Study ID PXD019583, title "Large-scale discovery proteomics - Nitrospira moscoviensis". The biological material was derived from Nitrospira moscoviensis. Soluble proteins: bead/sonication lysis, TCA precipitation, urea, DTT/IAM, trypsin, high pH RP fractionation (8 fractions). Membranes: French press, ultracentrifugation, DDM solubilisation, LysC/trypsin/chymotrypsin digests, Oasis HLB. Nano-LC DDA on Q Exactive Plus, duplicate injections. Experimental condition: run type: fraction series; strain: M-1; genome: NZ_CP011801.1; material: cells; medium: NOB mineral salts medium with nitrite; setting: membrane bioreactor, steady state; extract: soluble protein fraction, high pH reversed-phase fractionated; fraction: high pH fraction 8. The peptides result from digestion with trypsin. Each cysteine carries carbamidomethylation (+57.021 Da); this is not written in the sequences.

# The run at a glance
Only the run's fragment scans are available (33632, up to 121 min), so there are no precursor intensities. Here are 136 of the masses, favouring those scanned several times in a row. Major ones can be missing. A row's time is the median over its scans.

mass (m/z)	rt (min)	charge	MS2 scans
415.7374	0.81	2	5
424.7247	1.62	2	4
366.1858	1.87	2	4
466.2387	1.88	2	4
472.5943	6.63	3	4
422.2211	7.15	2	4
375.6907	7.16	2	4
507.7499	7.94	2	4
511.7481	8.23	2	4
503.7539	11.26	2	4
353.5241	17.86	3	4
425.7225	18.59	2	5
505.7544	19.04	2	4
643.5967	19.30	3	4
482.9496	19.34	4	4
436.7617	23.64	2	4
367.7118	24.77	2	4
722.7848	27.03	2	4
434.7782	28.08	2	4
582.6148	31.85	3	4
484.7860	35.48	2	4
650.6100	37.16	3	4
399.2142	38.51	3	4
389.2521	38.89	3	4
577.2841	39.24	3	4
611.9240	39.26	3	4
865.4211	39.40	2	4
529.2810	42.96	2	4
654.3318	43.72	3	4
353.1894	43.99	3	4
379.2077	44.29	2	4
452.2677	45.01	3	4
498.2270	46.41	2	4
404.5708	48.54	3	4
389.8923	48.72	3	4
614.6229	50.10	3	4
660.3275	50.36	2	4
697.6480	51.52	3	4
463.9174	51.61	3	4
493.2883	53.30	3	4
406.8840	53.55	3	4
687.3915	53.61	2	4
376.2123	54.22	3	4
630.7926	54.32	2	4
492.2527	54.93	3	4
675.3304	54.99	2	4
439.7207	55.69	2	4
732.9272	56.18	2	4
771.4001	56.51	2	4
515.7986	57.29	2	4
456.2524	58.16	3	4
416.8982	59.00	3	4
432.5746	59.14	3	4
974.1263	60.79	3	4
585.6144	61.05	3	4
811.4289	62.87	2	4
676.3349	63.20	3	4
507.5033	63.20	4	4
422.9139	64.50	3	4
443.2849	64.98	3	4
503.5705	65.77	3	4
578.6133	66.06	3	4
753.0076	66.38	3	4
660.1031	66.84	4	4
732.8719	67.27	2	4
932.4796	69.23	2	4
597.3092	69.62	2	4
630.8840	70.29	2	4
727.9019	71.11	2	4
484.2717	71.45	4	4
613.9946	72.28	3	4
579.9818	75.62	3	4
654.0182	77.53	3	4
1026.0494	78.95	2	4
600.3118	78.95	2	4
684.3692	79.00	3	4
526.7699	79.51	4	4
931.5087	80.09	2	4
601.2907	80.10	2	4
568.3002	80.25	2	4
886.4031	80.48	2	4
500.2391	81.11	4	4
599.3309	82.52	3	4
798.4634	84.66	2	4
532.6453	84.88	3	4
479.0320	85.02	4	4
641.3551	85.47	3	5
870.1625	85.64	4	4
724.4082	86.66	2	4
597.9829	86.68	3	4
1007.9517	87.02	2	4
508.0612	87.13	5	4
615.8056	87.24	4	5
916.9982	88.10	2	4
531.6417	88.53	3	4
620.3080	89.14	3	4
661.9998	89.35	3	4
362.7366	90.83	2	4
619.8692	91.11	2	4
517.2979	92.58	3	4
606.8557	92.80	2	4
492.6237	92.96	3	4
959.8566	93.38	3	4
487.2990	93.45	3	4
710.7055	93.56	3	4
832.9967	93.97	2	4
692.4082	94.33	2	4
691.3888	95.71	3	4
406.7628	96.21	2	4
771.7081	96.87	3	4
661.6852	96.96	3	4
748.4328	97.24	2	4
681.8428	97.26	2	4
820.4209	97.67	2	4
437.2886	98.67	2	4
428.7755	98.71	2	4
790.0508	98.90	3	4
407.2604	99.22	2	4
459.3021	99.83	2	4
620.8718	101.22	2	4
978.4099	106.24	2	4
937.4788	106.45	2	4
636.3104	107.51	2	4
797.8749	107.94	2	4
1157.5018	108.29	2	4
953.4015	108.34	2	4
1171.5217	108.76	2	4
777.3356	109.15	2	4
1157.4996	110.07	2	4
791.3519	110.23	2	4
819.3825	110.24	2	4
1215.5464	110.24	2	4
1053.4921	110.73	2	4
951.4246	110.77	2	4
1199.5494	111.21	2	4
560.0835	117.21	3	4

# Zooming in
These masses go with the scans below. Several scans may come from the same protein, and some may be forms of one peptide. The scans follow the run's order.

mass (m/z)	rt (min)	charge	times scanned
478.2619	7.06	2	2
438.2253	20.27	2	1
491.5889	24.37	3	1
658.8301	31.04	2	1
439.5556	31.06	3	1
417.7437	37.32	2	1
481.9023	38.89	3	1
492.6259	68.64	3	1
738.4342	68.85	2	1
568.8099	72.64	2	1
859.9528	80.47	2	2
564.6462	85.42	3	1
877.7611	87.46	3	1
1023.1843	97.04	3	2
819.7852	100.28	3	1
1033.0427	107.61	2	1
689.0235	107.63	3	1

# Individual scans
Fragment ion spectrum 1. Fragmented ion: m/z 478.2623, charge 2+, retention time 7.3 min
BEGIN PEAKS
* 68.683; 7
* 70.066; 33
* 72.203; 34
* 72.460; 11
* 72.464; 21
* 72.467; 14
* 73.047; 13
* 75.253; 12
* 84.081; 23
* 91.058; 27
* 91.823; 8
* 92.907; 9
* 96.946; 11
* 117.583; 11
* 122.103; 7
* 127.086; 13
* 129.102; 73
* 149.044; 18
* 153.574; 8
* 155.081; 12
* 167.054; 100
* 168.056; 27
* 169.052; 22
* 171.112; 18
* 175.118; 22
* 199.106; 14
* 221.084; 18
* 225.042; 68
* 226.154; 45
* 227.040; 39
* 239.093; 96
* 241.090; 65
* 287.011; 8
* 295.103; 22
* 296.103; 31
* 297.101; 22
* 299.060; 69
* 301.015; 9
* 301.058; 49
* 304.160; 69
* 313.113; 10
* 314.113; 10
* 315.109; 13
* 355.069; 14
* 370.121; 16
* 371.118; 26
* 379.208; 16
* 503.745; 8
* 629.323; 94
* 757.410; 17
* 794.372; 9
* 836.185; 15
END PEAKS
Proposed peptide: TPKPIDER, probability 0.99
Assigned peaks: immonium P (70.07) | immonium K-NH3 (84.08) | a2 (171.11) | y1 (175.12) | b2 (199.11) | y2 (304.16) | y6 2+ (379.21) | y5 (629.32) | y6 (757.41)

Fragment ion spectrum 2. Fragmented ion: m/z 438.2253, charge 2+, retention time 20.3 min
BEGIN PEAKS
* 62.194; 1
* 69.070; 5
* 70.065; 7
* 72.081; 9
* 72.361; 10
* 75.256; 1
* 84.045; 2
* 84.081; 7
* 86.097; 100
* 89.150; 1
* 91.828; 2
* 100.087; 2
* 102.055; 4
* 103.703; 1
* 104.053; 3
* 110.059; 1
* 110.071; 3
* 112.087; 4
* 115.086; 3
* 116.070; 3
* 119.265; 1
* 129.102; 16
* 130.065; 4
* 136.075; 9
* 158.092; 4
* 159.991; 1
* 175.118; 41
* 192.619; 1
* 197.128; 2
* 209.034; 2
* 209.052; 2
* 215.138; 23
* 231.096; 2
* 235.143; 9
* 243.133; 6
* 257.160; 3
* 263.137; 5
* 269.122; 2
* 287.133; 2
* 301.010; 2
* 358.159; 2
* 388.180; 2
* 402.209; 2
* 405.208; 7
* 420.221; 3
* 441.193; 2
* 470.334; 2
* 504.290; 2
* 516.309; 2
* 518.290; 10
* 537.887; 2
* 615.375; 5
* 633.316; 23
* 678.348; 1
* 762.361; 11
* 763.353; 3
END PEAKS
Proposed peptide: LEDITER, probability 0.65; alternatively IEDITER, probability 0.35
Assigned peaks for the first candidate: immonium E-H2O (84.05) | immonium L/I (86.10) | immonium E (102.06) | immonium R-NH3 (112.09) | y1-NH3 (158.09) | y1 (175.12) | a2 (215.14) | internal TE (231.10) | b2 (243.13) | y2-NH3 (287.13) | b3 (358.16) | y3-NH3 (388.18) | y3 (405.21) | y4 (518.29) | y5 (633.32) | y6 (762.36)

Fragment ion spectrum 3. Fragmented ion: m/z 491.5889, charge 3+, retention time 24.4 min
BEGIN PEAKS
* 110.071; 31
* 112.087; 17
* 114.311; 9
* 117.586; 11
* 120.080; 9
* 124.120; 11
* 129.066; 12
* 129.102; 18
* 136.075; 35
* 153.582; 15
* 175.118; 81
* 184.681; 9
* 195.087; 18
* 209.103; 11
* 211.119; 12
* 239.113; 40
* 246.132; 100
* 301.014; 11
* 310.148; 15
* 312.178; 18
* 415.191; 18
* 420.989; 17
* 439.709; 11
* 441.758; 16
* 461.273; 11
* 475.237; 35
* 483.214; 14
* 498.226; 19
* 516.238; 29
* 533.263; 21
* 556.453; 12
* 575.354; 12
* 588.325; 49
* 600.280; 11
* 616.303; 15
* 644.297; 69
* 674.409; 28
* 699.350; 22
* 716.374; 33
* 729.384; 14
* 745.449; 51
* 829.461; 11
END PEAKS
Proposed peptide: REETQIQLYHR, probability 0.99
Assigned peaks: immonium H (110.07) | immonium R-NH3 (112.09) | immonium Y (136.08) | y1 (175.12) | y2 (312.18) | b3 (415.19) | y3 (475.24) | b4-H2O (498.23) | b4 (516.24) | y4 (588.33) | a5 (616.30) | b5 (644.30) | y5-NH3 (699.35) | y5 (716.37) | y6 (829.46)

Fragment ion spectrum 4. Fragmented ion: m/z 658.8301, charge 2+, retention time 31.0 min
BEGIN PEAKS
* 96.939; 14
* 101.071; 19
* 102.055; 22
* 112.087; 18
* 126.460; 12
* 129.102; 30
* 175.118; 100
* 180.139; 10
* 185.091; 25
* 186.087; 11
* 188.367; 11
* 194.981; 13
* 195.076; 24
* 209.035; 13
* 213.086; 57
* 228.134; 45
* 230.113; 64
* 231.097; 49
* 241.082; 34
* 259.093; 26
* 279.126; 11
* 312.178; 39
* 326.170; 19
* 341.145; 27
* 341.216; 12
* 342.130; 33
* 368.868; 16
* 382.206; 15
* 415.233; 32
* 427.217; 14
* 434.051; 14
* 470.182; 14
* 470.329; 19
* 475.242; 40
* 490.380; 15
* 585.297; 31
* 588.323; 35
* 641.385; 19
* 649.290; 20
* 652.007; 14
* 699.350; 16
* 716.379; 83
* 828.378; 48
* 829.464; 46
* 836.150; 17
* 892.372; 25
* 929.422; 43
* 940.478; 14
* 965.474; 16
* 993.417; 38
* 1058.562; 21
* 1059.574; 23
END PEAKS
Relative to scan 3, the neutral mass is about 156.10 Da lighter. Shared peaks include scan 3's y1, y2, y3, y4, y5 and y6. Shifted by that mass: scan 3's b3 to 259.09 (b2 here).
Proposed peptide: EETQIQLYHR, probability 0.99
Assigned peaks: immonium Q (101.07) | a1 (102.06) | immonium R-NH3 (112.09) | y1 (175.12) | internal TQ (230.11) | a2 (231.10) | b2-H2O (241.08) | b2 (259.09) | y2 (312.18) | b3-H2O (342.13) | y6 2+ (415.23) | b4-H2O (470.18) | y3 (475.24) | y9-H2O 2+ (585.30) | y4 (588.32) | y5-NH3 (699.35) | y5 (716.38) | y6 (829.46) | y8 (1058.56) | y8 13C (1059.57)

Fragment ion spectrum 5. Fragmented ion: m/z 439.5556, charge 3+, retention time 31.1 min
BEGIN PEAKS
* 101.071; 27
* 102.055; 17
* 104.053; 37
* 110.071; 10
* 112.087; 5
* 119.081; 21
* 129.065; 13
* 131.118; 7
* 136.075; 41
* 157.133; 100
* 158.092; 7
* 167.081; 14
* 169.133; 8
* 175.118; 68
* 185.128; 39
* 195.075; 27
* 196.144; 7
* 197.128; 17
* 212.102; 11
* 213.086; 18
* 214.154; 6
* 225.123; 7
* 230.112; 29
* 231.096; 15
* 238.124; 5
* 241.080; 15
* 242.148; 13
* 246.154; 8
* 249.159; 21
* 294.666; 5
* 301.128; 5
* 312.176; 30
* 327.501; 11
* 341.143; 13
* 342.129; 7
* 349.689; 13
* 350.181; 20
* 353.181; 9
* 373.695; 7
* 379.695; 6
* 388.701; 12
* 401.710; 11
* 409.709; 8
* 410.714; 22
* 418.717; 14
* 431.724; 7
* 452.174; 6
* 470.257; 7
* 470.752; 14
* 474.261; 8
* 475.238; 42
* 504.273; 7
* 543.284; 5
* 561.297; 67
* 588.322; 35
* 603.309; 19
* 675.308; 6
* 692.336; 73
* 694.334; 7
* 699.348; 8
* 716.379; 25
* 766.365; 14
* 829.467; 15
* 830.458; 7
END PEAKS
Same neutral mass as scan 4, in a different charge state and at about the same time. Recurring here: that scan's y1, y2, y3, y4, y5 and y6.
Proposed peptide: EETQIQLYHR, probability 0.99
Assigned peaks: immonium Q (101.07) | a1 (102.06) | immonium H (110.07) | immonium R-NH3 (112.09) | immonium Y (136.08) | y1-NH3 (158.09) | y1 (175.12) | a2 (231.10) | y3 2+ (238.12) | b2-H2O (241.08) | y4 2+ (294.67) | y2 (312.18) | b3-H2O (342.13) | y5-NH3 2+ (350.18) | y7-NH3 2+ (470.75) | y3 (475.24) | y4 (588.32) | y5-NH3 (699.35) | y5 (716.38) | y6 (829.47)

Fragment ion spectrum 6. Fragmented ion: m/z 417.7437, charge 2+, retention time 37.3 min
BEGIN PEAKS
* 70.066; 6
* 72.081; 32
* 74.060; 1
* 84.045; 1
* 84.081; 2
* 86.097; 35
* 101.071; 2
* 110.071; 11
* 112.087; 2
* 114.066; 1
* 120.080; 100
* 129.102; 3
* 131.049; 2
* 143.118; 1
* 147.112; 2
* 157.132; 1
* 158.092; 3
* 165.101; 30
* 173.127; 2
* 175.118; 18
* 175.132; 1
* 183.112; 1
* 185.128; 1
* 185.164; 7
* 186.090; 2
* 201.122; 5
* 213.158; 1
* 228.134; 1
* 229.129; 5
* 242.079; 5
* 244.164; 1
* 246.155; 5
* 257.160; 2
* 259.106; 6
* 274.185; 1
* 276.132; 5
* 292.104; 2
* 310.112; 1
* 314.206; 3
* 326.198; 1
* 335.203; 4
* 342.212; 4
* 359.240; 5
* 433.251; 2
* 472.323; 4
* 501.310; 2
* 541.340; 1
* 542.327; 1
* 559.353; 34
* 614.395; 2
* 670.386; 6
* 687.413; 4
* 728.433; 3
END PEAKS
Proposed peptide: FQSLLAR, probability 0.99
Assigned peaks: immonium Q-NH3 (84.05) | immonium L/I (86.10) | immonium Q (101.07) | immonium R-NH3 (112.09) | immonium F (120.08) | internal LA-CO (157.13) | y1-NH3 (158.09) | internal SL-CO (173.13) | y1 (175.12) | internal SL-H2O (183.11) | internal LA (185.13) | internal SL (201.12) | y2-NH3 (229.13) | y2 (246.16) | b2-NH3 (259.11) | b2 (276.13) | internal SLL (314.21) | y6-H2O 2+ (335.20) | y3-NH3 (342.21) | y3 (359.24) | y4 (472.32) | y5-H2O (541.34) | y5-NH3 (542.33) | y5 (559.35) | y6-NH3 (670.39) | y6 (687.41)

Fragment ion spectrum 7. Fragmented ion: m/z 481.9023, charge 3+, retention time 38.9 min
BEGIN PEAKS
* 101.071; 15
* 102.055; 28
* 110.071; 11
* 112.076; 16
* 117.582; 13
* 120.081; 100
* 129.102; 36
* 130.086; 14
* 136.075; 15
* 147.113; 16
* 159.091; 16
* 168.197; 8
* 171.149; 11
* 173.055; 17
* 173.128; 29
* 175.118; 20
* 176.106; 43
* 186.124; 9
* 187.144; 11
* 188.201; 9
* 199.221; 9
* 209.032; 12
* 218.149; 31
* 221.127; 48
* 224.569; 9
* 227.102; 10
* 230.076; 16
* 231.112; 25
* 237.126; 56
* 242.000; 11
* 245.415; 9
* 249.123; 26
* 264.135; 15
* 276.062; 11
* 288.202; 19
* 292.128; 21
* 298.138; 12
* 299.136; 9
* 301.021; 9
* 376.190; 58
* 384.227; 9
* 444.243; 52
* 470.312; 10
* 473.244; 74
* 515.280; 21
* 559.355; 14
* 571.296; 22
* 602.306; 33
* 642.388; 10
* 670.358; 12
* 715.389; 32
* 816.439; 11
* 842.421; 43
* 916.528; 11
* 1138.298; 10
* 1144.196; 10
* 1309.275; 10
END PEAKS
Proposed peptide: WRDLVGDEPGGSR, probability 0.99
Assigned peaks: immonium E (102.06) | immonium W (159.09) | y1 (175.12) | y5 2+ (237.13) | internal PGGS (299.14) | y4 (376.19) | y5 (473.24) | b4 (571.30) | b5 (670.36)

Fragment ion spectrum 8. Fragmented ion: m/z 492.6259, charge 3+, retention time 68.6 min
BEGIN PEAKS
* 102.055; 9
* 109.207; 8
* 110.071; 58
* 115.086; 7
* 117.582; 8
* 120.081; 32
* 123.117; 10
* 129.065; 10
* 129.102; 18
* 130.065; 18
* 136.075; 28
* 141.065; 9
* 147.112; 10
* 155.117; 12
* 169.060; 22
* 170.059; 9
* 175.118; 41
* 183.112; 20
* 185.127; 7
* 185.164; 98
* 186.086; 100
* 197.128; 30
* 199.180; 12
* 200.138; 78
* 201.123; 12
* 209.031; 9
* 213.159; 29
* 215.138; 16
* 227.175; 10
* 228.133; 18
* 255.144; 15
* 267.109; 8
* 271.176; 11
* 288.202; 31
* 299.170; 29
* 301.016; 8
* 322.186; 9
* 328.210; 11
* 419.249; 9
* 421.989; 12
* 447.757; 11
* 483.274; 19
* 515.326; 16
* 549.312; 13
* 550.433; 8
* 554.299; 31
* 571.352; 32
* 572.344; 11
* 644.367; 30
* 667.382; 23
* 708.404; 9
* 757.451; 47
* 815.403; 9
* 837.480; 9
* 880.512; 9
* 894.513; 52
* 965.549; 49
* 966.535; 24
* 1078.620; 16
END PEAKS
Proposed peptide: LVGQLAGGILHEIR, probability 0.99
Assigned peaks: immonium E (102.06) | immonium H (110.07) | y1 (175.12) | a2 (185.16) | internal AGG (186.09) | b2 (213.16) | internal GGI (228.13) | y2-NH3 (271.18) | y2 (288.20) | internal GQL (299.17) | y7 2+ (419.25) | y8 2+ (447.76) | y9 2+ (483.27) | y4 (554.30) | y5 (667.38) | y7 (837.48) | y8 (894.51) | y9 (965.55) | y10 (1078.62)

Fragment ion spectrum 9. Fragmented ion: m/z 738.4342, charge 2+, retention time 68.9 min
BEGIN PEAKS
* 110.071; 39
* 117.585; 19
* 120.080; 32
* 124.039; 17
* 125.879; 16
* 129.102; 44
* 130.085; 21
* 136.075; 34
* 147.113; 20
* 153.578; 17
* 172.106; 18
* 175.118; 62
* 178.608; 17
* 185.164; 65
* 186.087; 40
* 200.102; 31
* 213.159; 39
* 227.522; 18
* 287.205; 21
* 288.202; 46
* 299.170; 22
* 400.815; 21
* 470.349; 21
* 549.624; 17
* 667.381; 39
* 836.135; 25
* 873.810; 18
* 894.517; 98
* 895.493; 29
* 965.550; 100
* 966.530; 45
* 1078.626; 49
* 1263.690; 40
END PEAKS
The same neutral mass as scan 8, at another charge and at about the same time. Shared peaks include scan 8's b2, y1, y2, y5, y8, y9 and y10.
Proposed peptide: LVGQLAGGILHEIR, probability 0.99
Assigned peaks: immonium H (110.07) | y1 (175.12) | a2 (185.16) | internal GQ (186.09) | b2 (213.16) | y2 (288.20) | internal GQL (299.17) | y5 (667.38) | y8 (894.52) | y9 (965.55) | y10 (1078.63) | y12 (1263.69)

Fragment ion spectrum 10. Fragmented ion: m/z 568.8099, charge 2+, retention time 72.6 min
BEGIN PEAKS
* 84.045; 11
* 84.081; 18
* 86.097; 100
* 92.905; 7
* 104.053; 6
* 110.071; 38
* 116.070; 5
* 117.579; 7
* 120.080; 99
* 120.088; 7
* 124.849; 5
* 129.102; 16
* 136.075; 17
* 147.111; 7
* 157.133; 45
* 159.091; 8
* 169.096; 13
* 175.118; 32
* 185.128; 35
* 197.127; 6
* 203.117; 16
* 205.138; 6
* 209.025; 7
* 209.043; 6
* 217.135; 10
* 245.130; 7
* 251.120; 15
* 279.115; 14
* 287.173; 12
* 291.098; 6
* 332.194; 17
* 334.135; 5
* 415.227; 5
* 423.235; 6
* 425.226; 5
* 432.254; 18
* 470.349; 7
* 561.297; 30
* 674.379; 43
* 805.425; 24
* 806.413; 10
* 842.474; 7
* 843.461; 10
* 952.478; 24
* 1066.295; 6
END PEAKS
Proposed peptide: ALFMLEGSLR, probability 0.99
Assigned peaks: immonium E-H2O (84.05) | immonium L/I (86.10) | immonium M (104.05) | immonium F (120.08) | a2 (157.13) | y1 (175.12) | b2 (185.13) | internal ML-CO (217.14) | internal ML (245.13) | internal FM-CO (251.12) | internal FM (279.12) | b3 (332.19) | y4-NH3 (415.23) | y4 (432.25) | y5 (561.30) | y6 (674.38) | y7 (805.43) | y8 (952.48)

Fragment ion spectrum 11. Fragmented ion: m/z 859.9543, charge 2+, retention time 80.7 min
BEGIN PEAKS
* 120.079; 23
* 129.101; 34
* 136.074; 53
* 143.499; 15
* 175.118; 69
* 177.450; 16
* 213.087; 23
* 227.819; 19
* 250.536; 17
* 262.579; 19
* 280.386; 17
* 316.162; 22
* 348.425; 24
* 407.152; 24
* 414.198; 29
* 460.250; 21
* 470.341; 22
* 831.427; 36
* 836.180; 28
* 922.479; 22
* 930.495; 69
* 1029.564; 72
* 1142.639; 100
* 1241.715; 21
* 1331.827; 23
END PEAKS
Proposed peptide: YGADAVLVVNGLSAVDR, probability 0.99
Assigned peaks: immonium Y (136.07) | y1 (175.12) | b4 (407.15) | y4 (460.25) | y8 (831.43) | y9 (930.50) | y10 (1029.56) | y11 (1142.64) | y12 (1241.72)

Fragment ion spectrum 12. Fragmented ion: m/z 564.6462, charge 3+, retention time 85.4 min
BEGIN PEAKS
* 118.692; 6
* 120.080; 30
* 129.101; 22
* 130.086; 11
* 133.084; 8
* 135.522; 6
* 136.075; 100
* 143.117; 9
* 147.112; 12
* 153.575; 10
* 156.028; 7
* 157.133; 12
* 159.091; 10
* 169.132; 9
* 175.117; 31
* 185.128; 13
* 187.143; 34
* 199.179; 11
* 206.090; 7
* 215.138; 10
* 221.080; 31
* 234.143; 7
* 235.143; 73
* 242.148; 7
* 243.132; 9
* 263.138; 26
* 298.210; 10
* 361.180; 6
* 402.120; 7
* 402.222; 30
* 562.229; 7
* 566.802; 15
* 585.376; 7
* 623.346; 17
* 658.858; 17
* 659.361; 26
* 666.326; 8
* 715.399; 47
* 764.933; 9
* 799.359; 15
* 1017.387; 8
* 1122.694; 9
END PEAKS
Proposed peptide: YVLAILTDLTERER, probability 0.99
Assigned peaks: immonium Y (136.08) | internal LA-CO (157.13) | y1 (175.12) | internal LA (185.13) | internal LT-CO (187.14) | internal LT (215.14) | a2 (235.14) | b2 (263.14) | internal LAI (298.21) | y6 2+ (402.22) | y9 2+ (566.80) | y10 2+ (623.35) | y11 2+ (658.86) | y11 2+ 13C (659.36) | y12 2+ (715.40) | y13 2+ (764.93)

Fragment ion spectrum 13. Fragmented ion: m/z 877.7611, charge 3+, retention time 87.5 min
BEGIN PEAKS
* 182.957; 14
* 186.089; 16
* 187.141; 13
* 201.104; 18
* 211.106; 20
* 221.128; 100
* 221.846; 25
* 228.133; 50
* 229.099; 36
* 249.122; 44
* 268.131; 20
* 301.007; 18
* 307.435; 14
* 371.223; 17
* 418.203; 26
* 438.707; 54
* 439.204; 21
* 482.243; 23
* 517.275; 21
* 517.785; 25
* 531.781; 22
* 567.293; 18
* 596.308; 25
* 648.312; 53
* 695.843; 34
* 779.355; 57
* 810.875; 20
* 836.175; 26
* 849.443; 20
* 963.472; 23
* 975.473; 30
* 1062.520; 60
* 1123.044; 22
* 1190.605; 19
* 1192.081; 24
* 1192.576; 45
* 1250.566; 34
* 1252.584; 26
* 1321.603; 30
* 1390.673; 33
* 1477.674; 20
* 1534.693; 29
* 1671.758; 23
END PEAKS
Proposed peptide: FTPSTLLAEHGGVAGMSVPMMVQDR, probability 0.99
Assigned peaks: internal PM-CO (201.10) | a2 (221.13) | internal VQ (228.13) | internal PM (229.10) | b2 (249.12) | y3 (418.20) | y7 2+ (438.71) | y4 (517.28) | y5 (648.31) | y6 (779.36) | y8 (975.47) | y9 (1062.52) | y23 2+ (1192.08) | y23 2+ 13C (1192.58) | y11 (1250.57) | y12 (1321.60) | y14 (1477.67) | y15 (1534.69) | y16 (1671.76)

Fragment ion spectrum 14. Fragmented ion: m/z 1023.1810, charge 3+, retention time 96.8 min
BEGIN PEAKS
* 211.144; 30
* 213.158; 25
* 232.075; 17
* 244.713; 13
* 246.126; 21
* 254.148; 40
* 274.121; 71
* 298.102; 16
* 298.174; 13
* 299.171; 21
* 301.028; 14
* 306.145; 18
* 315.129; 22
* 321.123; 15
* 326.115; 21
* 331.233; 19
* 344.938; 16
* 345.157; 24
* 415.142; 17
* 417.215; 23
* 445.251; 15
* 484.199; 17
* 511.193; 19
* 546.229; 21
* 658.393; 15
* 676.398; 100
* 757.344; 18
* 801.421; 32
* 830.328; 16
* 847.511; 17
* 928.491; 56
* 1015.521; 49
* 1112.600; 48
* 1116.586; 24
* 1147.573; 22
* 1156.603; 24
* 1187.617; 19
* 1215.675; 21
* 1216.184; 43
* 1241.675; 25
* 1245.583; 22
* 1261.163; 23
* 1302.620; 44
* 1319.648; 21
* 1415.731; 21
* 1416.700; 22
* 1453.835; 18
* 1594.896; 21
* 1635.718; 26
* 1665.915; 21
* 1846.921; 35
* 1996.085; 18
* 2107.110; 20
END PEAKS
Proposed peptide: no confident match

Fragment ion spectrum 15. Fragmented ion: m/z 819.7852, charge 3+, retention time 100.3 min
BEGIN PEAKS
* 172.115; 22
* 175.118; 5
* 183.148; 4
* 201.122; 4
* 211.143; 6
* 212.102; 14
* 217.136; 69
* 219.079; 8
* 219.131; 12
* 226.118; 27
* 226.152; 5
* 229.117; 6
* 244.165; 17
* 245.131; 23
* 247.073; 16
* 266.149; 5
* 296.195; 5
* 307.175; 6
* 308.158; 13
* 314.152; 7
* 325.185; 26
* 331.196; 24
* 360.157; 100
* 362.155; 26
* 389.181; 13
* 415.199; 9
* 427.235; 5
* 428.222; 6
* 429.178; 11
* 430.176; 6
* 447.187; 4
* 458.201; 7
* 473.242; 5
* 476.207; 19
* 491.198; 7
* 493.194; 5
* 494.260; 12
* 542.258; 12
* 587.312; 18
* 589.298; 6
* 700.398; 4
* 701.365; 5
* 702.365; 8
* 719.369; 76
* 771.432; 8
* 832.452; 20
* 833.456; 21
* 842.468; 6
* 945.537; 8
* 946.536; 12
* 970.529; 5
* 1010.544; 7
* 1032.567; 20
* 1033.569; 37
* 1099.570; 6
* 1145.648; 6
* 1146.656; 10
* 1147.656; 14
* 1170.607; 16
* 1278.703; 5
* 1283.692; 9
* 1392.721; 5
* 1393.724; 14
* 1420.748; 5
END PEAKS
Proposed peptide: NPLIGIGSLATHLAEQAALPESVR, probability 0.99
Assigned peaks: y1 (175.12) | b2 (212.10) | b3-H2O (307.18) | b3-NH3 (308.16) | b3 (325.19) | y5 (587.31) | y6 (700.40) | y13-NH3 2+ (702.37) | y7 (771.43) | y8 (842.47) | y9 (970.53) | y20 2+ (1010.54) | y10 (1099.57) | y11 (1170.61) | y12 (1283.69) | y13 (1420.75)
Probably mixed in: MIDMLSLLPQYSPK (2+, m/z 818.42): y2 (244.17) | b2 (245.13) | y3 (331.20) | b3 (360.16) | b4 (491.20) | y4 (494.26) | y6 (719.37) | y7 (832.45) | y8 (945.54) | y9 (1032.57) | y10 (1145.65)

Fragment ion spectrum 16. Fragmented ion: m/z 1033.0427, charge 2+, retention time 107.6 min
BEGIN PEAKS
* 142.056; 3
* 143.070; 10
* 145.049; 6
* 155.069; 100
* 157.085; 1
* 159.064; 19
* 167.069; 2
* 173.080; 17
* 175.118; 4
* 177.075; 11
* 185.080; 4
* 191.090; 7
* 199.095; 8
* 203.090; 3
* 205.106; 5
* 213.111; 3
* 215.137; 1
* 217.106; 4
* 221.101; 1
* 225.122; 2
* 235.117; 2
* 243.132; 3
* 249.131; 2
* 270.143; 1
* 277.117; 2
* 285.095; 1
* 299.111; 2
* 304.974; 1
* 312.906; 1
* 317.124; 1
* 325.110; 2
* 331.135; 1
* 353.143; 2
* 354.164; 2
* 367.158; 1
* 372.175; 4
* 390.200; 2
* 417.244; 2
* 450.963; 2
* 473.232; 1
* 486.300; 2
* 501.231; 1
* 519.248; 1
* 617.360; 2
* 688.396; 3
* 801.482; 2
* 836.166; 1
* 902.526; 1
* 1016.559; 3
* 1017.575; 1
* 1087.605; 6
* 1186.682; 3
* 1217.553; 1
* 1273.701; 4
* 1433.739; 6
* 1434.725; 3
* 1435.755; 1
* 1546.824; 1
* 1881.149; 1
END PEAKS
Proposed peptide: ELEFLCSVANTIATVLER, probability 0.90
Assigned peaks: y1 (175.12) | a2 (215.14) | b2-H2O (225.12) | b2 (243.13) | b3-H2O (354.16) | b3 (372.18) | y3 (417.24) | b4-H2O (501.23) | b4 (519.25) | y5 (617.36) | y6 (688.40) | y7 (801.48) | y8 (902.53) | y9 (1016.56) | y10 (1087.61) | y11 (1186.68) | y12 (1273.70) | y13 (1433.74) | y14 (1546.82)

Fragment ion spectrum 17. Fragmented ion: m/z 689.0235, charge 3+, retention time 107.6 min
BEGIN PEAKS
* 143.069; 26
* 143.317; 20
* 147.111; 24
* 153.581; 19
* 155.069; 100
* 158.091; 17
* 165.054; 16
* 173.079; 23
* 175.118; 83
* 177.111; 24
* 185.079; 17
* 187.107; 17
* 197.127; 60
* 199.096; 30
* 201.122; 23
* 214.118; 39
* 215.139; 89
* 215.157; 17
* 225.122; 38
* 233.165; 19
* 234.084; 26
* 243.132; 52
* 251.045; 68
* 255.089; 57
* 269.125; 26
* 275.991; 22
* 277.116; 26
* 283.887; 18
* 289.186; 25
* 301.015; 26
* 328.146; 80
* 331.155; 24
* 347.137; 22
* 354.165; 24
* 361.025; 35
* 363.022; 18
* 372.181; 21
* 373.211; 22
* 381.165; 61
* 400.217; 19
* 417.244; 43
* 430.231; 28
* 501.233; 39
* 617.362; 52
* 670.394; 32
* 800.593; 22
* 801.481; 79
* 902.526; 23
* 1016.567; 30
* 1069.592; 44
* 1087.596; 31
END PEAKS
The same neutral mass as scan 16, in a different charge state and at about the same time. Recurring here: scan 16's b3, y1, y3, y5, y7, y8, y9 and y10.
Proposed peptide: ELEFLCSVANTIATVLER, probability 0.99
Assigned peaks: y1-NH3 (158.09) | y1 (175.12) | internal SV (187.11) | internal TV (201.12) | a2 (215.14) | b2-H2O (225.12) | b2 (243.13) | internal EF (277.12) | internal CSV (347.14) | b3-H2O (354.17) | b3 (372.18) | y3-NH3 (400.22) | y3 (417.24) | b4-H2O (501.23) | y5 (617.36) | y6-H2O (670.39) | y7 (801.48) | y8 (902.53) | y9 (1016.57) | y10-H2O (1069.59) | y10 (1087.60)

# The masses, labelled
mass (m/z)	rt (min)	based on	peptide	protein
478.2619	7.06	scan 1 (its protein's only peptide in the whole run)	TPKPIDER	nuoJ (rests on one peptide)
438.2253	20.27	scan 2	LEDITER (I or L uncertain)	histidine kinase (A0A0K2GFP7)
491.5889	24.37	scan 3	REETQIQLYHR	histidine kinase (A0A0K2GFP7)
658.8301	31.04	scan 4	EETQIQLYHR	histidine kinase (A0A0K2GFP7)
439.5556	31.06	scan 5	EETQIQLYHR	histidine kinase (A0A0K2GFP7)
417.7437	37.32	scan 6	FQSLLAR	histidine kinase (A0A0K2GFP7)
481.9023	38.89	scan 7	WRDLVGDEPGGSR	histidine kinase (A0A0K2GFP7)
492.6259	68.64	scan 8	LVGQLAGGILHEIR	histidine kinase (A0A0K2GFP7)
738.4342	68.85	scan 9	LVGQLAGGILHEIR	histidine kinase (A0A0K2GFP7)
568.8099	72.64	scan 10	ALFMLEGSLR	Lipoprotein (A0A0K2GK38)
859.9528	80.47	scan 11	YGADAVLVVNGLSAVDR	Lipoprotein (A0A0K2GK38)
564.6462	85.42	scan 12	YVLAILTDLTERER	histidine kinase (A0A0K2GFP7)
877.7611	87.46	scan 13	FTPSTLLAEHGGVAGMSVPMMVQDR	histidine kinase (A0A0K2GFP7)
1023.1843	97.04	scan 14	unassigned	-
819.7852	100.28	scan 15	NPLIGIGSLATHLAEQAALPESVR	histidine kinase (A0A0K2GFP7)
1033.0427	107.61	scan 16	ELEFLCSVANTIATVLER	histidine kinase (A0A0K2GFP7)
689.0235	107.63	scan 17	ELEFLCSVANTIATVLER	histidine kinase (A0A0K2GFP7)

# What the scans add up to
- Scans 2, 3, 4, 5, 6, 7, 8, 9, 12, 13, 15, 16 and 17: 10 peptides of histidine kinase (NITMOv2_3002, A0A0K2GFP7). These scans cover residues 51-63, 133-139, 152-158, 248-272, 291-308, 311-321, 420-433 and 446-483 of its 667 residues.
- Scans 10 and 11: 2 peptides of Lipoprotein (NITMOv2_4595, A0A0K2GK38). These scans cover residues 125-141 and 166-175 of its 246 residues.